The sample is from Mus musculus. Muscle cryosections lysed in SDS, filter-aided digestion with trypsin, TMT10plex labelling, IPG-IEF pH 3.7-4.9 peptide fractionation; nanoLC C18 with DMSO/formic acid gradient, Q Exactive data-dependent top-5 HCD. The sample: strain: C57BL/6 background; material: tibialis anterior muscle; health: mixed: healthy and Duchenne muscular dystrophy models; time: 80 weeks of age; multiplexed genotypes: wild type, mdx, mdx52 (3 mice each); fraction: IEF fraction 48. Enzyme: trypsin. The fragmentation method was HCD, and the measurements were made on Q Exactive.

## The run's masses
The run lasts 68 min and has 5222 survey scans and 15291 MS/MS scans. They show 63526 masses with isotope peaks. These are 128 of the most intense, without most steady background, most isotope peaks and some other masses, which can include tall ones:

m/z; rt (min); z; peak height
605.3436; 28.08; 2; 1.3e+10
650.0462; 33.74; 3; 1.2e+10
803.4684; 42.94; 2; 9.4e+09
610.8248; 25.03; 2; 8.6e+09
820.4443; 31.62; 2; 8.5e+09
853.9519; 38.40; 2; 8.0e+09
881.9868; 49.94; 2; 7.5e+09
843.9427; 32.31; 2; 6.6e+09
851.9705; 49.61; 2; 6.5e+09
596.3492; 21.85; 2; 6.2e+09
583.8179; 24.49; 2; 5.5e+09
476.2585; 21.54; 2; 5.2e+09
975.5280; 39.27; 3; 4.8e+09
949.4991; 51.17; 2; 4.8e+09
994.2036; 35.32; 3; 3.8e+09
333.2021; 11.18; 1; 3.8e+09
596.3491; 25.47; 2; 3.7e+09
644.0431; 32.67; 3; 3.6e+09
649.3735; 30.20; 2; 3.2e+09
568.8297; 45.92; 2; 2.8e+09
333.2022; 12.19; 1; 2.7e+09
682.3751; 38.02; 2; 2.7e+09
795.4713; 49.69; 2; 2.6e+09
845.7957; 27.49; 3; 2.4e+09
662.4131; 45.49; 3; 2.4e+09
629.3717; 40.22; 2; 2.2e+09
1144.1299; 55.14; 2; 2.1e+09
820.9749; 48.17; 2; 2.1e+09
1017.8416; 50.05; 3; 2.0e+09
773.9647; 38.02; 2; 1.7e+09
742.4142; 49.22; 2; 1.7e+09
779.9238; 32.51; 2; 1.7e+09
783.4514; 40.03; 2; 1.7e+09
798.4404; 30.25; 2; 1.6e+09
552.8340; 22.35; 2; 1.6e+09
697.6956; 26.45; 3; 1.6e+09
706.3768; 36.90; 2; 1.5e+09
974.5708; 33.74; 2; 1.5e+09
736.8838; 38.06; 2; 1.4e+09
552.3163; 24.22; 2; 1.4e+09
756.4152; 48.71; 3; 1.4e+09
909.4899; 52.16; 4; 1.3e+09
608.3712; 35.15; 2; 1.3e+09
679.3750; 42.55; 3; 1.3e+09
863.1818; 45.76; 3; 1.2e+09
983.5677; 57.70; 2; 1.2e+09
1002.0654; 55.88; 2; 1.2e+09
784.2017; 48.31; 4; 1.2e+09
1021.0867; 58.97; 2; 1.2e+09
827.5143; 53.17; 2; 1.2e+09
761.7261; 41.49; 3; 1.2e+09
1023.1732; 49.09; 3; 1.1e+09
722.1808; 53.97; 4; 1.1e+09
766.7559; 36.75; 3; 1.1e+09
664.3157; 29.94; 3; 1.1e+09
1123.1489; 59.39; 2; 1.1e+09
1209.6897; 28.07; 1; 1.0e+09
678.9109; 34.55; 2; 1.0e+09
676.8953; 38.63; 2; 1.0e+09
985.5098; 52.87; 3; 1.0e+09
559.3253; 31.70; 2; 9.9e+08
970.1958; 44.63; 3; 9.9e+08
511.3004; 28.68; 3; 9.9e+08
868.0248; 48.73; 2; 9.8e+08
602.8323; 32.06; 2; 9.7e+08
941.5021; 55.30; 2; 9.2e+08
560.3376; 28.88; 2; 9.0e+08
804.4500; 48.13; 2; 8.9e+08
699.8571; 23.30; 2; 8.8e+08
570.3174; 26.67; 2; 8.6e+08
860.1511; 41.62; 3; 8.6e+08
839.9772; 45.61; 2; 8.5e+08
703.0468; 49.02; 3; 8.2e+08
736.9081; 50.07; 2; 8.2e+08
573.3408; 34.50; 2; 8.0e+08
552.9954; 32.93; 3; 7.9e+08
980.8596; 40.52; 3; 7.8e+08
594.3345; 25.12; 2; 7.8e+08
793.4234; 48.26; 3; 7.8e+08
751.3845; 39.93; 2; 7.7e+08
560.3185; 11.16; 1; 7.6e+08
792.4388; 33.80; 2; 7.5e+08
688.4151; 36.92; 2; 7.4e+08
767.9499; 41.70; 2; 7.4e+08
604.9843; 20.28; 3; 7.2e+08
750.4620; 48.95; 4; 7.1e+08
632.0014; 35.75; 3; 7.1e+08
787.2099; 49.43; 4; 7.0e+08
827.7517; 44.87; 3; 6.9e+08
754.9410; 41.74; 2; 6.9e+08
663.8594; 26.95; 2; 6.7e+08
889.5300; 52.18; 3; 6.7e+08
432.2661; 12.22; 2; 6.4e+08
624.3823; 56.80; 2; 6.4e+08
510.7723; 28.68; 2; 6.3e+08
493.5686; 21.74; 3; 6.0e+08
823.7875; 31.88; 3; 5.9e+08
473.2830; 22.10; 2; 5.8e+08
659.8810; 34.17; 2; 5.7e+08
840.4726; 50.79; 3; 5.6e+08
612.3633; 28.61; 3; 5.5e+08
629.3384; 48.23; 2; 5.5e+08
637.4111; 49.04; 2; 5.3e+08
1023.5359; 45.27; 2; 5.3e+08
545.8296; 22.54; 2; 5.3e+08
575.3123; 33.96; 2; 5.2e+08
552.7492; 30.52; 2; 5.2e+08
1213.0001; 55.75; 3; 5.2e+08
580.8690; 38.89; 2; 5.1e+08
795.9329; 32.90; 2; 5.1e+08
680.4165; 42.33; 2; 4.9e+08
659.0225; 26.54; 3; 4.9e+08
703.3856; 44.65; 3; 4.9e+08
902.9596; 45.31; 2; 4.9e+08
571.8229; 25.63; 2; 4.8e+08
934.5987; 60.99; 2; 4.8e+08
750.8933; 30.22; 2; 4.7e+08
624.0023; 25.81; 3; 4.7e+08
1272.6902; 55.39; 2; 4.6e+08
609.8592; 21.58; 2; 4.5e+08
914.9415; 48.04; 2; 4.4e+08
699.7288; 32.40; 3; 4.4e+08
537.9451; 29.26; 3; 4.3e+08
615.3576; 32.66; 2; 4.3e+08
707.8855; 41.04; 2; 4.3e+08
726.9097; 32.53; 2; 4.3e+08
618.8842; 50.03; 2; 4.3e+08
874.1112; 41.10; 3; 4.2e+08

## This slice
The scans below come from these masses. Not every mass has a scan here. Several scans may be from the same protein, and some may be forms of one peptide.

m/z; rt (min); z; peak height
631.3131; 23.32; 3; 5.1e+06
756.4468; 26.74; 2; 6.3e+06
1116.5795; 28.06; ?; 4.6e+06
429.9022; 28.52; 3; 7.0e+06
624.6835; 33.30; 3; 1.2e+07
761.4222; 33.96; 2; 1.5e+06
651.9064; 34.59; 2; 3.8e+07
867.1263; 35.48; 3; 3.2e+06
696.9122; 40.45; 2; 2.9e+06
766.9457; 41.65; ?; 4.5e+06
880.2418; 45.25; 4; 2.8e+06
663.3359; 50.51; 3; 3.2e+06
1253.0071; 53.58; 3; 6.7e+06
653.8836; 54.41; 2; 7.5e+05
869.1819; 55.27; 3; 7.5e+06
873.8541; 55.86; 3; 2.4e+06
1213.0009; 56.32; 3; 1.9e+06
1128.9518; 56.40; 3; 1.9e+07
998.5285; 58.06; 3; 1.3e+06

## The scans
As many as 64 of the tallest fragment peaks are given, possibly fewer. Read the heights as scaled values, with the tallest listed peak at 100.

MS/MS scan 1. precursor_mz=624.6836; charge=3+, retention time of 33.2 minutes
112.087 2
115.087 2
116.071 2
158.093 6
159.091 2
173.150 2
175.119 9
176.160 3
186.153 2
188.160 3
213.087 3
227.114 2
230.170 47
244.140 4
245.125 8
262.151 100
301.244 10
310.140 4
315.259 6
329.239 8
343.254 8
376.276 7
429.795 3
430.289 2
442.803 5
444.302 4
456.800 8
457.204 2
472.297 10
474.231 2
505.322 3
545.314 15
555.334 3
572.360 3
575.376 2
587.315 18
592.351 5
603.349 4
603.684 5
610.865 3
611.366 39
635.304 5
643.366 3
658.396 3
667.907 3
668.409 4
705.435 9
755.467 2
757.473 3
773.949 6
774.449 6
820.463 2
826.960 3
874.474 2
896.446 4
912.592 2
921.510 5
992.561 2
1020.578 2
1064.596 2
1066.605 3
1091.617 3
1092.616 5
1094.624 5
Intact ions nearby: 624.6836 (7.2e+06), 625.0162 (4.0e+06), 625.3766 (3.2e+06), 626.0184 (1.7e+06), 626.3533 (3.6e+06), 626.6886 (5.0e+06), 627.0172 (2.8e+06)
Candidates, best first:
1) [TMT6plex]-LEM[Oxidation]K[TMT6plex]PPDIPDSR | near certain
Source protein: Titin (Ttn, A2ASS6)
What each peak is:
262.15 y(2)
230.17 cleaved tag
587.32 y(5)
472.30 b(2)
175.12 y(1)
343.25 b(1)
245.13 y(2)-NH3
158.09 y(1)-NH3
315.26 a(1)
603.68 p-CH4SO^3+ 13C
635.30 int. PPDIPD
444.30 a(2)
310.14 int. PPD
896.45 y(8)
603.35 p-CH4SO^3+
244.14 y(2)-H2O
213.09 int. PD
643.37 b(7)^2+
555.33 b(3)-CH4SO
474.23 y(4)
912.59 b(4)-CH4SO
112.09 Imm-R-NH3
457.20 y(4)-NH3

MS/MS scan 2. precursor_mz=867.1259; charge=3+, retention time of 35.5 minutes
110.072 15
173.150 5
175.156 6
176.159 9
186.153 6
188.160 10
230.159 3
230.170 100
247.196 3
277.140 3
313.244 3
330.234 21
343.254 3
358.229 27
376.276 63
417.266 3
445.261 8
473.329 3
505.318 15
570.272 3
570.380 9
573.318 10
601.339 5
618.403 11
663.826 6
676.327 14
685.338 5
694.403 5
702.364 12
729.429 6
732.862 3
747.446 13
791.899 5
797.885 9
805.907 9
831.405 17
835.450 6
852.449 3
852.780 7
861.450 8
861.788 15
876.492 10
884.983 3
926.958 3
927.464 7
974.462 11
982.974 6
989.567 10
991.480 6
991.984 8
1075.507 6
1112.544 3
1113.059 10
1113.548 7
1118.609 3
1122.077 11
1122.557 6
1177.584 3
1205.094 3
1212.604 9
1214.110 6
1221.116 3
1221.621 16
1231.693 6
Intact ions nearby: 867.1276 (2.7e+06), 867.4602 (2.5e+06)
Candidates, best first:
1) [TMT6plex]-QSQEEE[Methyl]THRLEIEELEK[TMT6plex] | very likely
Source protein: Titin (Ttn, A2ASS6)
What each peak is:
230.17 cleaved tag
376.28 y(1)
358.23 b(1)
330.23 a(1)
831.41 b(5)
505.32 y(2)
110.07 Imm-H
861.79 p-NH3^3+ 13C
676.33 b(9)-NH3^2+
747.45 y(4)
702.36 b(4)
974.46 b(6)
618.40 y(3)
989.57 y(6)
1113.06 y(16)-NH3^2+
573.32 b(3)
876.49 y(5)
805.91 b(11)^2+
991.98 b(14)^2+ 13C
445.26 b(2)
861.45 p-NH3^3+
1075.51 b(7)
1231.69 y(8)
982.97 b(14)-NH3^2+
991.48 b(14)^2+
729.43 y(4)-H2O
694.40 y(9)^2+
685.34 b(4)-NH3
417.27 a(2)
1112.54 b(16)^2+
926.96 b(13)^2+
1118.61 y(7)
732.86 b(10)-NH3^2+
884.98 y(12)^2+

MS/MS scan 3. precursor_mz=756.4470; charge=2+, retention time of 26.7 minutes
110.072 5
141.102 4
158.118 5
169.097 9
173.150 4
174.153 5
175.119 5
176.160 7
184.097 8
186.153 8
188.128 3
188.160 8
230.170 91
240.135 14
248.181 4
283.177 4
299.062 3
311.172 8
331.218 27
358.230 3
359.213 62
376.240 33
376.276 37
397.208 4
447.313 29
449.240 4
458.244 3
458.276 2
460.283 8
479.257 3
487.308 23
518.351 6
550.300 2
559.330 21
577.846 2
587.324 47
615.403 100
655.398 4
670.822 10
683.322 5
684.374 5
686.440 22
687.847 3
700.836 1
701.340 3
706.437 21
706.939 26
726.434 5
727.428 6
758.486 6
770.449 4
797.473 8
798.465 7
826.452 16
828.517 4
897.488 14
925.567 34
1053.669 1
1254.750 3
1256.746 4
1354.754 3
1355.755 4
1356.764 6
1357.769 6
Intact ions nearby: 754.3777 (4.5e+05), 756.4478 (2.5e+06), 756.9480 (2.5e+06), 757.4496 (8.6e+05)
Candidates, best first:
1) [TMT6plex]-EK[Succinyl]PAAAPAAK[TMT6plex] | very likely
Source protein: Titin (Ttn, A2ASS6)
What each peak is:
615.40 y(4)
230.17 cleaved tag
359.21 b(1)
587.32 b(2)
376.28 y(1)
925.57 y(8)
447.31 y(2)
331.22 a(1)
686.44 y(5)
559.33 a(2)
826.45 b(5)
240.14 int. PAA
897.49 b(6)
169.10 int. PA
311.17 int. PAAA
518.35 y(3)
684.37 b(3)
397.21 int. K[Succinyl]PA
141.10 int. PA-CO
828.52 y(7)

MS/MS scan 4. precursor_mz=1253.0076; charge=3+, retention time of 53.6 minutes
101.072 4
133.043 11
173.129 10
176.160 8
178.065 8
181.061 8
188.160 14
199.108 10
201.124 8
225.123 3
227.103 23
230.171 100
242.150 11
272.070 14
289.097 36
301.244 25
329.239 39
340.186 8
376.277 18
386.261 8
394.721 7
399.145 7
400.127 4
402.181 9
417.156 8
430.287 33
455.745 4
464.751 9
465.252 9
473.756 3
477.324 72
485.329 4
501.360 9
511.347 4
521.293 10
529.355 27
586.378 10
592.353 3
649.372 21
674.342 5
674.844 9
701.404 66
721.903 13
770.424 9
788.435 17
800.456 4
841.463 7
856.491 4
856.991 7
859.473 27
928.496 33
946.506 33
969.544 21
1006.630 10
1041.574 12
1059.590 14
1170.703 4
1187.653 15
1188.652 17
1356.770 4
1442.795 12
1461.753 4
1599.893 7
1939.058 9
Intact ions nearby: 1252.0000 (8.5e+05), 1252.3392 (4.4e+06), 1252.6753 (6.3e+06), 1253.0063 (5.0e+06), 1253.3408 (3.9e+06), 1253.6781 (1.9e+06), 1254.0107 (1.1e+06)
Candidates, best first:
1) [TMT6plex]-VTVGDSASLQC[Carbamidomethyl]QLAGTPEIGVSWYK[TMT6plex]GDTK[TMT6plex] selected as M+2 | near certain
Source protein: Titin (Ttn, A2ASS6)
What each peak is:
230.17 cleaved tag
477.32 y(2)
701.40 b(5)
329.24 b(1)
289.10 int. QC[Carbamidomethyl]
928.50 b(8)-H2O
946.51 b(8)
430.29 b(2)
529.36 b(3)
859.47 b(7)
301.24 a(1)
227.10 int. PE
969.54 y(13)^2+
649.37 y(4)
376.28 y(1)
1188.65 b(10) 13C
788.44 b(6)
1187.65 b(10)
1059.59 b(9)
721.90 y(8)^2+
1041.57 b(9)-H2O
1442.80 y(8)
242.15 int. LQ
133.04 Imm-C(cam)
1006.63 y(5)
173.13 int. TV-CO
586.38 b(4)
199.11 int. TP
402.18 int. LQC[Carbamidomethyl]
770.42 b(6)-H2O
501.36 a(3)
201.12 int. TV
417.16 int. QC[Carbamidomethyl]Q
340.19 int. PEI
856.99 y(11)^2+ 13C
841.46 b(7)-H2O
856.49 y(11)^2+
101.07 Imm-Q
511.35 b(3)-H2O
592.35 y(3)

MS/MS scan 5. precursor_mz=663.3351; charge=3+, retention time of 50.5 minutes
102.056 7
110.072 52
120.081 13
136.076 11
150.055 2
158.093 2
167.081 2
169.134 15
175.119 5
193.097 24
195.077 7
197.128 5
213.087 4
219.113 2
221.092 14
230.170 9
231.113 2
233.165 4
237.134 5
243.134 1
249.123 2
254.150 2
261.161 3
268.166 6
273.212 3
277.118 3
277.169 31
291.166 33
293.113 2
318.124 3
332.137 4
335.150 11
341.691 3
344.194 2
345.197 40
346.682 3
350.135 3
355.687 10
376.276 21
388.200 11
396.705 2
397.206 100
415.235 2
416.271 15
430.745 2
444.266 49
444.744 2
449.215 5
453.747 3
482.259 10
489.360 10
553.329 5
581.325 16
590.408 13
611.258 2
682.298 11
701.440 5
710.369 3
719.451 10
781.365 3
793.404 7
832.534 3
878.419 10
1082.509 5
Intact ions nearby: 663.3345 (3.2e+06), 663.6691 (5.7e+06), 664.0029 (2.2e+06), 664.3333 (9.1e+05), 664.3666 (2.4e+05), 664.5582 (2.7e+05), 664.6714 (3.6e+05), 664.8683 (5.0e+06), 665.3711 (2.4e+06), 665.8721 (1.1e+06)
Candidates, best first:
1) [TMT6plex]-DVHET[Dehydrated]LGFPVAFEC[Carbamidomethyl]R | very likely
2) [TMT6plex]-DVHE[Dehydrated]TLGFPVAFEC[Carbamidomethyl]R | long shot
The peaks do not settle the modification site.
Source protein: Titin (Ttn, A2ASS6)
What each peak is, taking the likeliest candidate:
397.21 b(5)^2+
110.07 Imm-H
444.27 b(2)
345.20 b(1)
291.17 b(3)^2+
581.33 b(3)
169.13 int. T[Dehydrated]L-CO
416.27 a(2)
120.08 Imm-F
335.15 y(2)
682.30 y(5)
388.20 b(5)-H2O^2+
878.42 y(7)
355.69 b(4)^2+
482.26 b(7)^2+
230.17 cleaved tag
195.08 int. ET[Dehydrated]-H2O
793.40 b(5)
102.06 Imm-E
268.17 int. PVA
197.13 int. T[Dehydrated]L
1082.51 y(9)
449.22 int. VHET[Dehydrated]
175.12 y(1)
553.33 a(3)
237.13 int. VH
213.09 int. ET[Dehydrated]
277.12 int. FE
453.75 b(6)^2+
318.12 y(2)-NH3
781.37 y(6)
346.68 b(4)-H2O^2+
710.37 b(4)
158.09 y(1)-NH3
611.26 y(4)
344.19 int. FPV
219.11 int. AF
249.12 int. FE-CO
415.24 int. LGFP
444.74 b(6)-H2O^2+
254.15 int. T[Dehydrated]LG

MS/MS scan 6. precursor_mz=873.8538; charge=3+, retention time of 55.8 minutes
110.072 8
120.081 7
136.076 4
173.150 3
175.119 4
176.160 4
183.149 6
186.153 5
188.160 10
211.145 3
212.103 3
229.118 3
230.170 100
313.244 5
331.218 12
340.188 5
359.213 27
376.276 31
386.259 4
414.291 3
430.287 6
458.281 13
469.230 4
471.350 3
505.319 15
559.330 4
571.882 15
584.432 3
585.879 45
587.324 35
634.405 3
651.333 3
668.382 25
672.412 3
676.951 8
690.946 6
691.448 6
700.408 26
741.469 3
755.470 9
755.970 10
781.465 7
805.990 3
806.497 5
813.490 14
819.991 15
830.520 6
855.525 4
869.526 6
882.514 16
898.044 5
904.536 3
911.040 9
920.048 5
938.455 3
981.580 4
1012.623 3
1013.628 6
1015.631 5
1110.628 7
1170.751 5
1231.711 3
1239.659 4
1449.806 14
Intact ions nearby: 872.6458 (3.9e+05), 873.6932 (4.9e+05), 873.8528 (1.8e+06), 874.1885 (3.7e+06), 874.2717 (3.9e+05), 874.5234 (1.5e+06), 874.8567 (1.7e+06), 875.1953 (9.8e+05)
Candidates, best first: no peptide assigned

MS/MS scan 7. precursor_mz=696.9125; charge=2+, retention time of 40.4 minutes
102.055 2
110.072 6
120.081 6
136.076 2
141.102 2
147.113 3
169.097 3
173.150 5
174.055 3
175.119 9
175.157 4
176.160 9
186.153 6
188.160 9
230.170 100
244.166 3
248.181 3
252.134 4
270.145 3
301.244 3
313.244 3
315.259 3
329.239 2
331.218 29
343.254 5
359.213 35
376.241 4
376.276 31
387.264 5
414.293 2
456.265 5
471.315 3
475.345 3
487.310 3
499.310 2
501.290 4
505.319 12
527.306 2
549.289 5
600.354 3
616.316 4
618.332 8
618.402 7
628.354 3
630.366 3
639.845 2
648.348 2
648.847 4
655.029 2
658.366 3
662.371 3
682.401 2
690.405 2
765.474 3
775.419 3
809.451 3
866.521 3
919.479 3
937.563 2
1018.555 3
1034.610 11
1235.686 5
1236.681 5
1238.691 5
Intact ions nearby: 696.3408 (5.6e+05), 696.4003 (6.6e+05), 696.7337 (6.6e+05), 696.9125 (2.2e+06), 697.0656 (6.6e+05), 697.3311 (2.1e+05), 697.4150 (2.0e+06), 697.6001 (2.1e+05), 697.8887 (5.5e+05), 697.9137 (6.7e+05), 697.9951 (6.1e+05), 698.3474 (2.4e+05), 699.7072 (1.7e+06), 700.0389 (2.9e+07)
Candidates, best first:
1) [TMT6plex]-EPATFIEK[TMT6plex] | near certain
Source protein: Titin (Ttn, A2ASS6)
What each peak is:
230.17 cleaved tag
359.21 b(1)
376.28 y(1)
331.22 a(1)
505.32 y(2)
1034.61 y(7)
618.40 y(3)
120.08 Imm-F
456.27 b(2)
252.13 int. PAT-H2O
866.52 y(5)
765.47 y(4)
270.15 int. PAT
628.35 b(4)
775.42 b(5)
600.35 a(4)
487.31 y(2)-H2O
102.06 Imm-E
499.31 a(3)
527.31 b(3)
937.56 y(6)

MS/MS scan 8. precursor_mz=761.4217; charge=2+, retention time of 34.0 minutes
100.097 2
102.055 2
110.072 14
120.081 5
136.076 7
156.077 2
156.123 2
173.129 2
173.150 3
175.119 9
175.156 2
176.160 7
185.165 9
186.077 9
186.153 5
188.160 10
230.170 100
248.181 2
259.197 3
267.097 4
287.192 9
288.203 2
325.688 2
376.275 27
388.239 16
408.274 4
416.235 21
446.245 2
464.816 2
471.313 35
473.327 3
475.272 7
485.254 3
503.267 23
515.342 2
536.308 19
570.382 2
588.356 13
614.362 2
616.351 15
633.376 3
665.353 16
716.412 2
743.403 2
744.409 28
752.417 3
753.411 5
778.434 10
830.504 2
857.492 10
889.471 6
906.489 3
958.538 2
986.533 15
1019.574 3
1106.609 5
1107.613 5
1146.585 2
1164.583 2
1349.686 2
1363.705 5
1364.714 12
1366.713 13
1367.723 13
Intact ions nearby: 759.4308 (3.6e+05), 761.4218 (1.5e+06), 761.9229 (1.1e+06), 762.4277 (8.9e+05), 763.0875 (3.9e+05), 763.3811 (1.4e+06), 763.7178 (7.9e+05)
Candidates, best first:
1) [TMT6plex]-GESIQLEC[Carbamidomethyl]K[TMT6plex] | near certain
Source protein: Titin (Ttn, A2ASS6)
What each peak is:
230.17 cleaved tag
744.41 b(5)
376.28 y(1)
503.27 b(3)
416.24 b(2)
536.31 y(2)
665.35 y(3)
388.24 a(2)
616.35 b(4)
986.53 b(7)
588.36 a(4)
857.49 b(6)
778.43 y(4)
287.19 b(1)
475.27 a(3)
889.47 y(5)-NH3
1107.61 y(7) 13C
1106.61 y(7)
752.42 p-H2O^2+
906.49 y(5)
259.20 a(1)
485.25 b(3)-H2O
1019.57 y(6)
102.06 Imm-E
716.41 a(5)
958.54 a(7)

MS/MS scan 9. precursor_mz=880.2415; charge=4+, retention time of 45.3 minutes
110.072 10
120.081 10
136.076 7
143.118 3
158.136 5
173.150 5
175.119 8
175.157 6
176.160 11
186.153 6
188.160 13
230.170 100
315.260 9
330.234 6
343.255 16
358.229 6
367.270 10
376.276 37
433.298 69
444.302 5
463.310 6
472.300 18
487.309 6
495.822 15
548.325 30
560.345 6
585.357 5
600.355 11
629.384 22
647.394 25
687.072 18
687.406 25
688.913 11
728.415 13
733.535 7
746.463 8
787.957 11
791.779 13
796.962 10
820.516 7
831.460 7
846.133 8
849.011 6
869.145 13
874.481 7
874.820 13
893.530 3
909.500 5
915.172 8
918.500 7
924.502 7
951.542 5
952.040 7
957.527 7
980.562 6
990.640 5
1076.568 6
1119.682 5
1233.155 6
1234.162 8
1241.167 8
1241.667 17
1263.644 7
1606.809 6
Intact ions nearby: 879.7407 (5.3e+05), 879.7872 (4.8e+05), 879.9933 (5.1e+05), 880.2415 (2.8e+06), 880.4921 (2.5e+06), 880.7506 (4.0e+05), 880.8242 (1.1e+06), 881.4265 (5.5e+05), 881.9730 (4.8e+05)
Candidates, best first:
1) [TMT6plex]-QNLTVK[TMT6plex]DVTK[TMT6plex]EDQGEYSFVVDGK[TMT6plex] selected as M+2 | very likely
2) [TMT6plex]-QNLTVK[TMT6plex]DVTK[TMT6plex]EDQ[Deamidated]GEYSFVVDGK[TMT6plex] selected as M+1 | long shot
A deamidated peptide is hard to tell from a heavier isotope of the unmodified one.
Source protein: Titin (Ttn, A2ASS6)
What each peak is, taking the likeliest candidate:
230.17 cleaved tag
433.30 y(2)
376.28 y(1)
548.33 y(3)
687.41 b(12)^3+ 13C
647.39 y(4)
629.38 b(7)^2+
687.07 b(12)^3+
791.78 b(15)^3+
120.08 Imm-F
846.13 b(16)^3+
746.46 y(5)
136.08 Imm-Y
358.23 b(1)
330.23 a(1)
980.56 y(7)
585.36 b(3)
893.53 y(6)

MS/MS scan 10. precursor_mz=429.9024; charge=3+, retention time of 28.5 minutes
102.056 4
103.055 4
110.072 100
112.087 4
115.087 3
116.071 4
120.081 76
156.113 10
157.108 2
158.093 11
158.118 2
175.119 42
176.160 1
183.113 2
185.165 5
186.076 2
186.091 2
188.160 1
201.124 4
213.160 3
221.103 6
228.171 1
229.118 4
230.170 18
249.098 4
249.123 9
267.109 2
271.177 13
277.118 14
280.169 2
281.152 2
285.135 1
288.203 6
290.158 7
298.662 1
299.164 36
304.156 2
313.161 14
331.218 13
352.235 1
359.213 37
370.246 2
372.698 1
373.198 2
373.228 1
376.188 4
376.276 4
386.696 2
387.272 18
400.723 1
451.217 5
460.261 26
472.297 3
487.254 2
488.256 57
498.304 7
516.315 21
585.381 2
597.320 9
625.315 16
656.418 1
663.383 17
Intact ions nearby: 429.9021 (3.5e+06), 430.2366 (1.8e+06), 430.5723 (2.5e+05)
Candidates, best first:
1) [TMT6plex]-EEHFEVLR | near certain
Source protein: Titin (Ttn, A2ASS6)
What each peak is:
110.07 Imm-H
120.08 Imm-F
488.26 b(2)
175.12 y(1)
359.21 b(1)
460.26 a(2)
516.32 y(4)
387.27 y(3)
230.17 cleaved tag
663.38 y(5)
625.32 b(3)
277.12 int. FE
313.16 b(3)^2+
331.22 a(1)
271.18 y(2)-NH3
158.09 y(1)-NH3
597.32 a(3)
249.12 int. FE-CO
498.30 y(4)-H2O
288.20 y(2)
451.22 b(5)^2+
185.17 int. VL-CO
102.06 Imm-E
201.12 int. EV-CO
376.19 int. FEV
229.12 int. EV
112.09 Imm-R-NH3
249.10 int. EH-H2O
213.16 int. VL
370.25 y(3)-NH3
386.70 b(4)^2+
267.11 int. EH
157.11 y(1)-H2O
304.16 b(3)-H2O^2+
285.14 int. HF
400.72 y(6)^2+

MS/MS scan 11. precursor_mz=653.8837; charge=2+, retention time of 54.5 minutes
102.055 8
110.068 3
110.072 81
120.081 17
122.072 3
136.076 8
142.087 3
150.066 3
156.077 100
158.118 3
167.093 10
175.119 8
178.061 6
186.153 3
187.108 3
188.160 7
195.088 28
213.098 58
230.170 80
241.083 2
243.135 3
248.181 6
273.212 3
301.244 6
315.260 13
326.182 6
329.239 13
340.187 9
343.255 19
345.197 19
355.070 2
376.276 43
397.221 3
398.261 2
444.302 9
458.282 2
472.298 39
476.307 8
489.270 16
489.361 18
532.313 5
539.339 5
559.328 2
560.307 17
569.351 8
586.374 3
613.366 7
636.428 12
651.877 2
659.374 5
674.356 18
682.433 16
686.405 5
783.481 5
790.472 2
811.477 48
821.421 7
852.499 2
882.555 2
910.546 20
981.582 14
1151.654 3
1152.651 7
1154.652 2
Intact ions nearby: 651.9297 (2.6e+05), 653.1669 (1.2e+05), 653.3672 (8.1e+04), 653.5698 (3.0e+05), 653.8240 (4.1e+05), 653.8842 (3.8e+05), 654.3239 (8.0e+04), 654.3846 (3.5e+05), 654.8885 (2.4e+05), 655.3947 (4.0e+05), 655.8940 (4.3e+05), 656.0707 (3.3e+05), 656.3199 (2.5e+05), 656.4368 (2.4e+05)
Candidates, best first:
1) [TMT6plex]-IEPLEVALGH | near certain
Source protein: Titin (Ttn, A2ASS6)
What each peak is:
156.08 y(1)
110.07 Imm-H
230.17 cleaved tag
213.10 y(2)
811.48 b(5)
472.30 b(2)
195.09 y(2)-H2O
910.55 b(6)
343.26 b(1)
682.43 b(4)
981.58 b(7)
315.26 a(1)
340.19 int. EPL
444.30 a(2)
102.06 Imm-E
569.35 b(3)
326.18 y(3)
783.48 a(5)
397.22 y(4)
243.14 int. LE
882.56 a(6)

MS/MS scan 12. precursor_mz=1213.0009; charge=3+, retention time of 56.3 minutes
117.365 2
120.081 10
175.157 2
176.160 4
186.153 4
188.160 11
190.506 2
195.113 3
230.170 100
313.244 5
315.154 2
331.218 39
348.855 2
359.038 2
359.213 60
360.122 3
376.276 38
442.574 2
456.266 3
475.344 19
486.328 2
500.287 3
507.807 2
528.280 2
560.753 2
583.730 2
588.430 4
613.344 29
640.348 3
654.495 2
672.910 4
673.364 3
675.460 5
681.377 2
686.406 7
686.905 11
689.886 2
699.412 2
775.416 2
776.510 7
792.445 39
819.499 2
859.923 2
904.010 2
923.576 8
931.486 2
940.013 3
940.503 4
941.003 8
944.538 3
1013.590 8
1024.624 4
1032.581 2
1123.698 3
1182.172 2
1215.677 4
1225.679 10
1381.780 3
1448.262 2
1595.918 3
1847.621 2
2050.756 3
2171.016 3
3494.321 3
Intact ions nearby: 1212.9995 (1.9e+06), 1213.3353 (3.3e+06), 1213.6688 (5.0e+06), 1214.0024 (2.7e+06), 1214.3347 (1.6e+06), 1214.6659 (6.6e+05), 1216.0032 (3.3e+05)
Candidates, best first:
1) [TMT6plex]-EPPSFVQK[TMT6plex]PDPM[Oxidation]DVLTGSNVTFTSIVK[TMT6plex] | near certain
Source protein: Titin (Ttn, A2ASS6)
What each peak is:
230.17 cleaved tag
359.21 b(1)
792.45 b(10)^2+
331.22 a(1)
376.28 y(1)
475.34 y(2)
686.91 b(8)^2+ 13C
120.08 Imm-F
923.58 y(6)
686.41 b(8)^2+
776.51 y(5)
675.46 y(4)
1024.62 y(7)
588.43 y(3)
1123.70 y(8)
640.35 b(4)
1381.78 y(11)
1595.92 y(13)
195.11 int. PP
456.27 b(2)
360.12 int. DPM[Oxidation]
486.33 int. QK[TMT6plex]
528.28 int. PPSFV

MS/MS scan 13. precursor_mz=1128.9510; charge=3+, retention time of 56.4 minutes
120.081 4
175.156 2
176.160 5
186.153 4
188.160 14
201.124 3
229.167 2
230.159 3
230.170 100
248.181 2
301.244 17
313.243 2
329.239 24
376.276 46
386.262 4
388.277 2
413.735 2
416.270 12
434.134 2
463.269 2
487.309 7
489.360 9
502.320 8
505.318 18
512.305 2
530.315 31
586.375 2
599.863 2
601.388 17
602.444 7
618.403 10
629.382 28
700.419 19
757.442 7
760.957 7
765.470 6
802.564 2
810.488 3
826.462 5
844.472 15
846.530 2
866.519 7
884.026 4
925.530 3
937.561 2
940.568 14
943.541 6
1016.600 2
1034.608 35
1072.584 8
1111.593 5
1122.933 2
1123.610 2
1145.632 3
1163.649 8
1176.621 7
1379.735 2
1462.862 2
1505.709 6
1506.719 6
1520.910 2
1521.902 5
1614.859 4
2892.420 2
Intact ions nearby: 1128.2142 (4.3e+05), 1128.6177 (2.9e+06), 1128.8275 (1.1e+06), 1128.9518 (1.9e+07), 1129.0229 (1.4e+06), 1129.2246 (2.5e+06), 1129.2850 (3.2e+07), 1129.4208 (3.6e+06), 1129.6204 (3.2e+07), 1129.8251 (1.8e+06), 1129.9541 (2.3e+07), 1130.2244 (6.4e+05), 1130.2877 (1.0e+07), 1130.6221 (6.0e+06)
Relative to scan 7, this peptide measures about 1992.02 Da heavier. Shared peaks include that scan's y(1), y(2), y(3), y(4), y(5), y(6) and y(7).
Candidates, best first:
1) [TMT6plex]-VSNVAGSVEC[Carbamidomethyl]SADLFVK[TMT6plex]EPATFIEK[TMT6plex] | near certain
Source protein: Titin (Ttn, A2ASS6)
What each peak is:
230.17 cleaved tag
376.28 y(1)
1034.61 y(7)
530.32 b(3)
629.38 b(4)
329.24 b(1)
700.42 b(5)
505.32 y(2)
601.39 a(4)
301.24 a(1)
844.47 b(7)
940.57 y(12)^2+
416.27 b(2)
618.40 y(3)
1072.58 b(9)
1163.65 y(8)
502.32 a(3)
757.44 b(6)
866.52 y(5)
760.96 y(9)^2+
487.31 y(2)-H2O
943.54 b(8)
1506.72 b(13) 13C
1505.71 b(13)
765.47 y(4)
826.46 b(7)-H2O
1111.59 b(17)^2+
884.03 y(11)^2+
120.08 Imm-F
810.49 y(10)^2+
1145.63 y(8)-H2O
925.53 b(8)-H2O
512.31 b(3)-H2O
1016.60 y(7)-H2O
937.56 y(6)
434.13 int. C[Carbamidomethyl]SAD
586.38 int. VK[TMT6plex]E
1520.91 y(9)
388.28 a(2)

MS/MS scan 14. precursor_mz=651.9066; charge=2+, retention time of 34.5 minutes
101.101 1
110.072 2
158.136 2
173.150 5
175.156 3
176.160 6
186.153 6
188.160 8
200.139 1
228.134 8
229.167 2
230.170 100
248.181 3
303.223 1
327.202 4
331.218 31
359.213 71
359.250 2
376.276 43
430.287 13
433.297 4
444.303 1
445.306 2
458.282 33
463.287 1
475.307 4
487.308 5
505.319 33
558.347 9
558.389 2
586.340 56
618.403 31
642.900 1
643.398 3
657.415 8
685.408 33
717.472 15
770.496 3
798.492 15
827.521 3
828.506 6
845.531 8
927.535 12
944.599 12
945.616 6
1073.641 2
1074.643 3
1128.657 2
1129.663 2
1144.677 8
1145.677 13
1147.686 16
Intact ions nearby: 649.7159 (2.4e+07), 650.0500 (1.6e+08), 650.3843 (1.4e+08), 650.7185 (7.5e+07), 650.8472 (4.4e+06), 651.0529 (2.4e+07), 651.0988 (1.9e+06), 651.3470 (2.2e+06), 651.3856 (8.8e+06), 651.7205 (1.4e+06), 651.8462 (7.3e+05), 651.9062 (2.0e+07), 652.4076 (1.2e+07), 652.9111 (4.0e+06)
Candidates, best first:
1) [TMT6plex]-EVQVIEK[TMT6plex] | near certain
Source protein: Titin (Ttn, A2ASS6)
What each peak is:
230.17 cleaved tag
359.21 b(1)
586.34 b(3)
376.28 y(1)
505.32 y(2)
685.41 b(4)
458.28 b(2)
331.22 a(1)
618.40 y(3)
798.49 b(5)
717.47 y(4)
430.29 a(2)
944.60 y(6)
927.54 b(6)
558.35 a(3)
657.42 a(4)
845.53 y(5)
228.13 int. VQ
828.51 y(5)-NH3
487.31 y(2)-H2O
327.20 int. VQV
643.40 p-NH3^2+
827.52 y(5)-H2O
770.50 a(5)
359.25 y(1)-NH3
642.90 p-H2O^2+
200.14 int. VQ-CO

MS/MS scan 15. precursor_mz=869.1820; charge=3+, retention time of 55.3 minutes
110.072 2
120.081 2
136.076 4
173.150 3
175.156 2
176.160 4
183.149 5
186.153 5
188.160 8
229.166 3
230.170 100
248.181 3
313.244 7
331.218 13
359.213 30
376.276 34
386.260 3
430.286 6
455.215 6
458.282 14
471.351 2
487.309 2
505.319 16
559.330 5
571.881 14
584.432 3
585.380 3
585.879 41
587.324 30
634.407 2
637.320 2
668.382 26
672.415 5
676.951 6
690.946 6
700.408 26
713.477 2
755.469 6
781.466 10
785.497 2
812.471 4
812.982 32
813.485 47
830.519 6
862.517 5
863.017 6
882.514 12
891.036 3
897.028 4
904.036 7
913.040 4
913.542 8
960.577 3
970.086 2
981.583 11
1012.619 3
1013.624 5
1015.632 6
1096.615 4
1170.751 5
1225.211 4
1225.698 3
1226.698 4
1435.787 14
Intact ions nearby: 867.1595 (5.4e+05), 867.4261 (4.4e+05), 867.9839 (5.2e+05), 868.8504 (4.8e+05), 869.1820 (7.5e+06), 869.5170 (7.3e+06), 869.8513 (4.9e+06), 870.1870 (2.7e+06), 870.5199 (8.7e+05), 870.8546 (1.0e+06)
Candidates, best first:
1) [TMT6plex]-EVELLK[TMT6plex]PIEDVTIYEK[TMT6plex] | near certain
Source protein: Titin (Ttn, A2ASS6)
What each peak is:
230.17 cleaved tag
813.49 b(5)
585.88 b(6)^2+
376.28 y(1)
812.98 b(10)^2+
587.32 b(3)
359.21 b(1)
700.41 b(4)
668.38 y(3)
505.32 y(2)
1435.79 y(10)
458.28 b(2)
331.22 a(1)
882.51 y(5)
981.58 y(6)
781.47 y(4)
913.54 b(12)^2+ 13C
904.04 b(12)-H2O^2+
430.29 a(2)
863.02 b(11)^2+ 13C
455.22 int. PIED
755.47 b(9)^2+
690.95 b(8)^2+
559.33 a(3)
1170.75 b(6)
672.42 a(4)
862.52 b(11)^2+
897.03 y(11)^2+
913.04 b(12)^2+
1096.62 y(7)
136.08 Imm-Y
960.58 b(13)-H2O^2+
584.43 int. LLK[TMT6plex]
785.50 a(5)
634.41 b(7)^2+
471.35 int. LK[TMT6plex]
487.31 y(2)-H2O
713.48 int. ELLK[TMT6plex]

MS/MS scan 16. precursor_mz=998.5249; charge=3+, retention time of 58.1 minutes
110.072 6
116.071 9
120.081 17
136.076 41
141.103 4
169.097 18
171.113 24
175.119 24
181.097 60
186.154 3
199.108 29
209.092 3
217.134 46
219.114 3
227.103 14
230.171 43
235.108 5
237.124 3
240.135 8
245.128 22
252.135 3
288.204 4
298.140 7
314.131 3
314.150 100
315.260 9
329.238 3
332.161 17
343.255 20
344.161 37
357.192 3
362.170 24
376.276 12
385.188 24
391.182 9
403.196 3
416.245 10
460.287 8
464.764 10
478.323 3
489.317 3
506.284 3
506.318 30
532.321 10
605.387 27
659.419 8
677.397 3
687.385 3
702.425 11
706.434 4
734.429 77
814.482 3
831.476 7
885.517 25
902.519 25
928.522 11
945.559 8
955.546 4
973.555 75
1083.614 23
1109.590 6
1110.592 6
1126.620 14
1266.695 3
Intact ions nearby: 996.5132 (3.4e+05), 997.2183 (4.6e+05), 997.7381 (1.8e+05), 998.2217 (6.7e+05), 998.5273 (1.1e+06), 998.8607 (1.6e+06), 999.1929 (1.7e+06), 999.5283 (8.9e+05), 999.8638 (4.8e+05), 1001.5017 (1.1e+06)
Candidates, best first:
1) [TMT6plex]-LYVEPAAPFSAPTYMPTPEAVSR[Deamidated]IR | toss-up
Source protein: Titin (Ttn, A2ASS6), if the peptide is right
What each peak is:
314.15 int. PFS-H2O
734.43 b(4)
973.56 b(7)
181.10 int. PT-H2O
217.13 int. PF-CO
230.17 cleaved tag
136.08 Imm-Y
344.16 int. PTY-H2O
506.32 b(2)
199.11 int. PT
605.39 b(3)
902.52 b(6)
171.11 int. AV
362.17 int. PTY
175.12 y(1)
245.13 int. PF
343.26 b(1)
169.10 int. PA
332.16 int. PFS
120.08 Imm-F
227.10 int. EP
1126.62 y(10)
702.43 y(6)
928.52 y(8)
532.32 y(4)
464.76 y(8)^2+
315.26 a(1)
945.56 a(7)
240.14 int. PAA
298.14 int. EPA
831.48 b(5)
1110.59 y(10)-NH3 13C
1109.59 y(10)-NH3
235.11 int. FS
141.10 int. PA-CO
288.20 y(2)
955.55 b(7)-H2O
706.43 a(4)
209.09 int. EP-H2O
506.28 y(9)-H2O^2+
403.20 int. APFS
478.32 a(2)

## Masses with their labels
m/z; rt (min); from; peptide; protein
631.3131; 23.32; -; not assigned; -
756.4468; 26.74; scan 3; [TMT6plex]-EK[Succinyl]PAAAPAAK[TMT6plex]; Ttn
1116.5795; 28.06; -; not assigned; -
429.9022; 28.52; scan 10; [TMT6plex]-EEHFEVLR; Ttn
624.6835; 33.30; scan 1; [TMT6plex]-LEM[Oxidation]K[TMT6plex]PPDIPDSR; Ttn
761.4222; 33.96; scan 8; [TMT6plex]-GESIQLEC[Carbamidomethyl]K[TMT6plex]; Ttn
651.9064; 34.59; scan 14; [TMT6plex]-EVQVIEK[TMT6plex]; Ttn
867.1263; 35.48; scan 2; [TMT6plex]-QSQEEE[Methyl]THRLEIEELEK[TMT6plex]; Ttn
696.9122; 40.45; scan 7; [TMT6plex]-EPATFIEK[TMT6plex]; Ttn
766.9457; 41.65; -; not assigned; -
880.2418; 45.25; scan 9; [TMT6plex]-QNLTVK[TMT6plex]DVTK[TMT6plex]EDQGEYSFVVDGK[TMT6plex] selected as M+2; Ttn
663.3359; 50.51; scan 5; [TMT6plex]-DVHET[Dehydrated]LGFPVAFEC[Carbamidomethyl]R (site uncertain); Ttn
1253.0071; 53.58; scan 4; [TMT6plex]-VTVGDSASLQC[Carbamidomethyl]QLAGTPEIGVSWYK[TMT6plex]GDTK[TMT6plex] selected as M+2; Ttn
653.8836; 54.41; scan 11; [TMT6plex]-IEPLEVALGH; Ttn
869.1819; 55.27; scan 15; [TMT6plex]-EVELLK[TMT6plex]PIEDVTIYEK[TMT6plex]; Ttn
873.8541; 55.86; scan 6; not assigned; -
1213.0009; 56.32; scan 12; [TMT6plex]-EPPSFVQK[TMT6plex]PDPM[Oxidation]DVLTGSNVTFTSIVK[TMT6plex]; Ttn
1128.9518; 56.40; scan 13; [TMT6plex]-VSNVAGSVEC[Carbamidomethyl]SADLFVK[TMT6plex]EPATFIEK[TMT6plex]; Ttn
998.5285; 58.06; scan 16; [TMT6plex]-LYVEPAAPFSAPTYMPTPEAVSR[Deamidated]IR (uncertain); Ttn, if the peptide is right

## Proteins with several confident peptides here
- Scans 1, 2, 3, 4, 5, 7, 8, 9, 10, 11, 12, 13, 14 and 15: 14 peptides of Titin (Ttn, A2ASS6). These scans cover residues 916-923, 2327-2349, 3161-3167, 4350-4359, 5168-5192, 7267-7275, 8012-8026, 8661-8687, 8860-8888, 9325-9334, 9503-9519, 9818-9829 and 13185-13200 of its 35213 residues. Scan 16 may belong here too.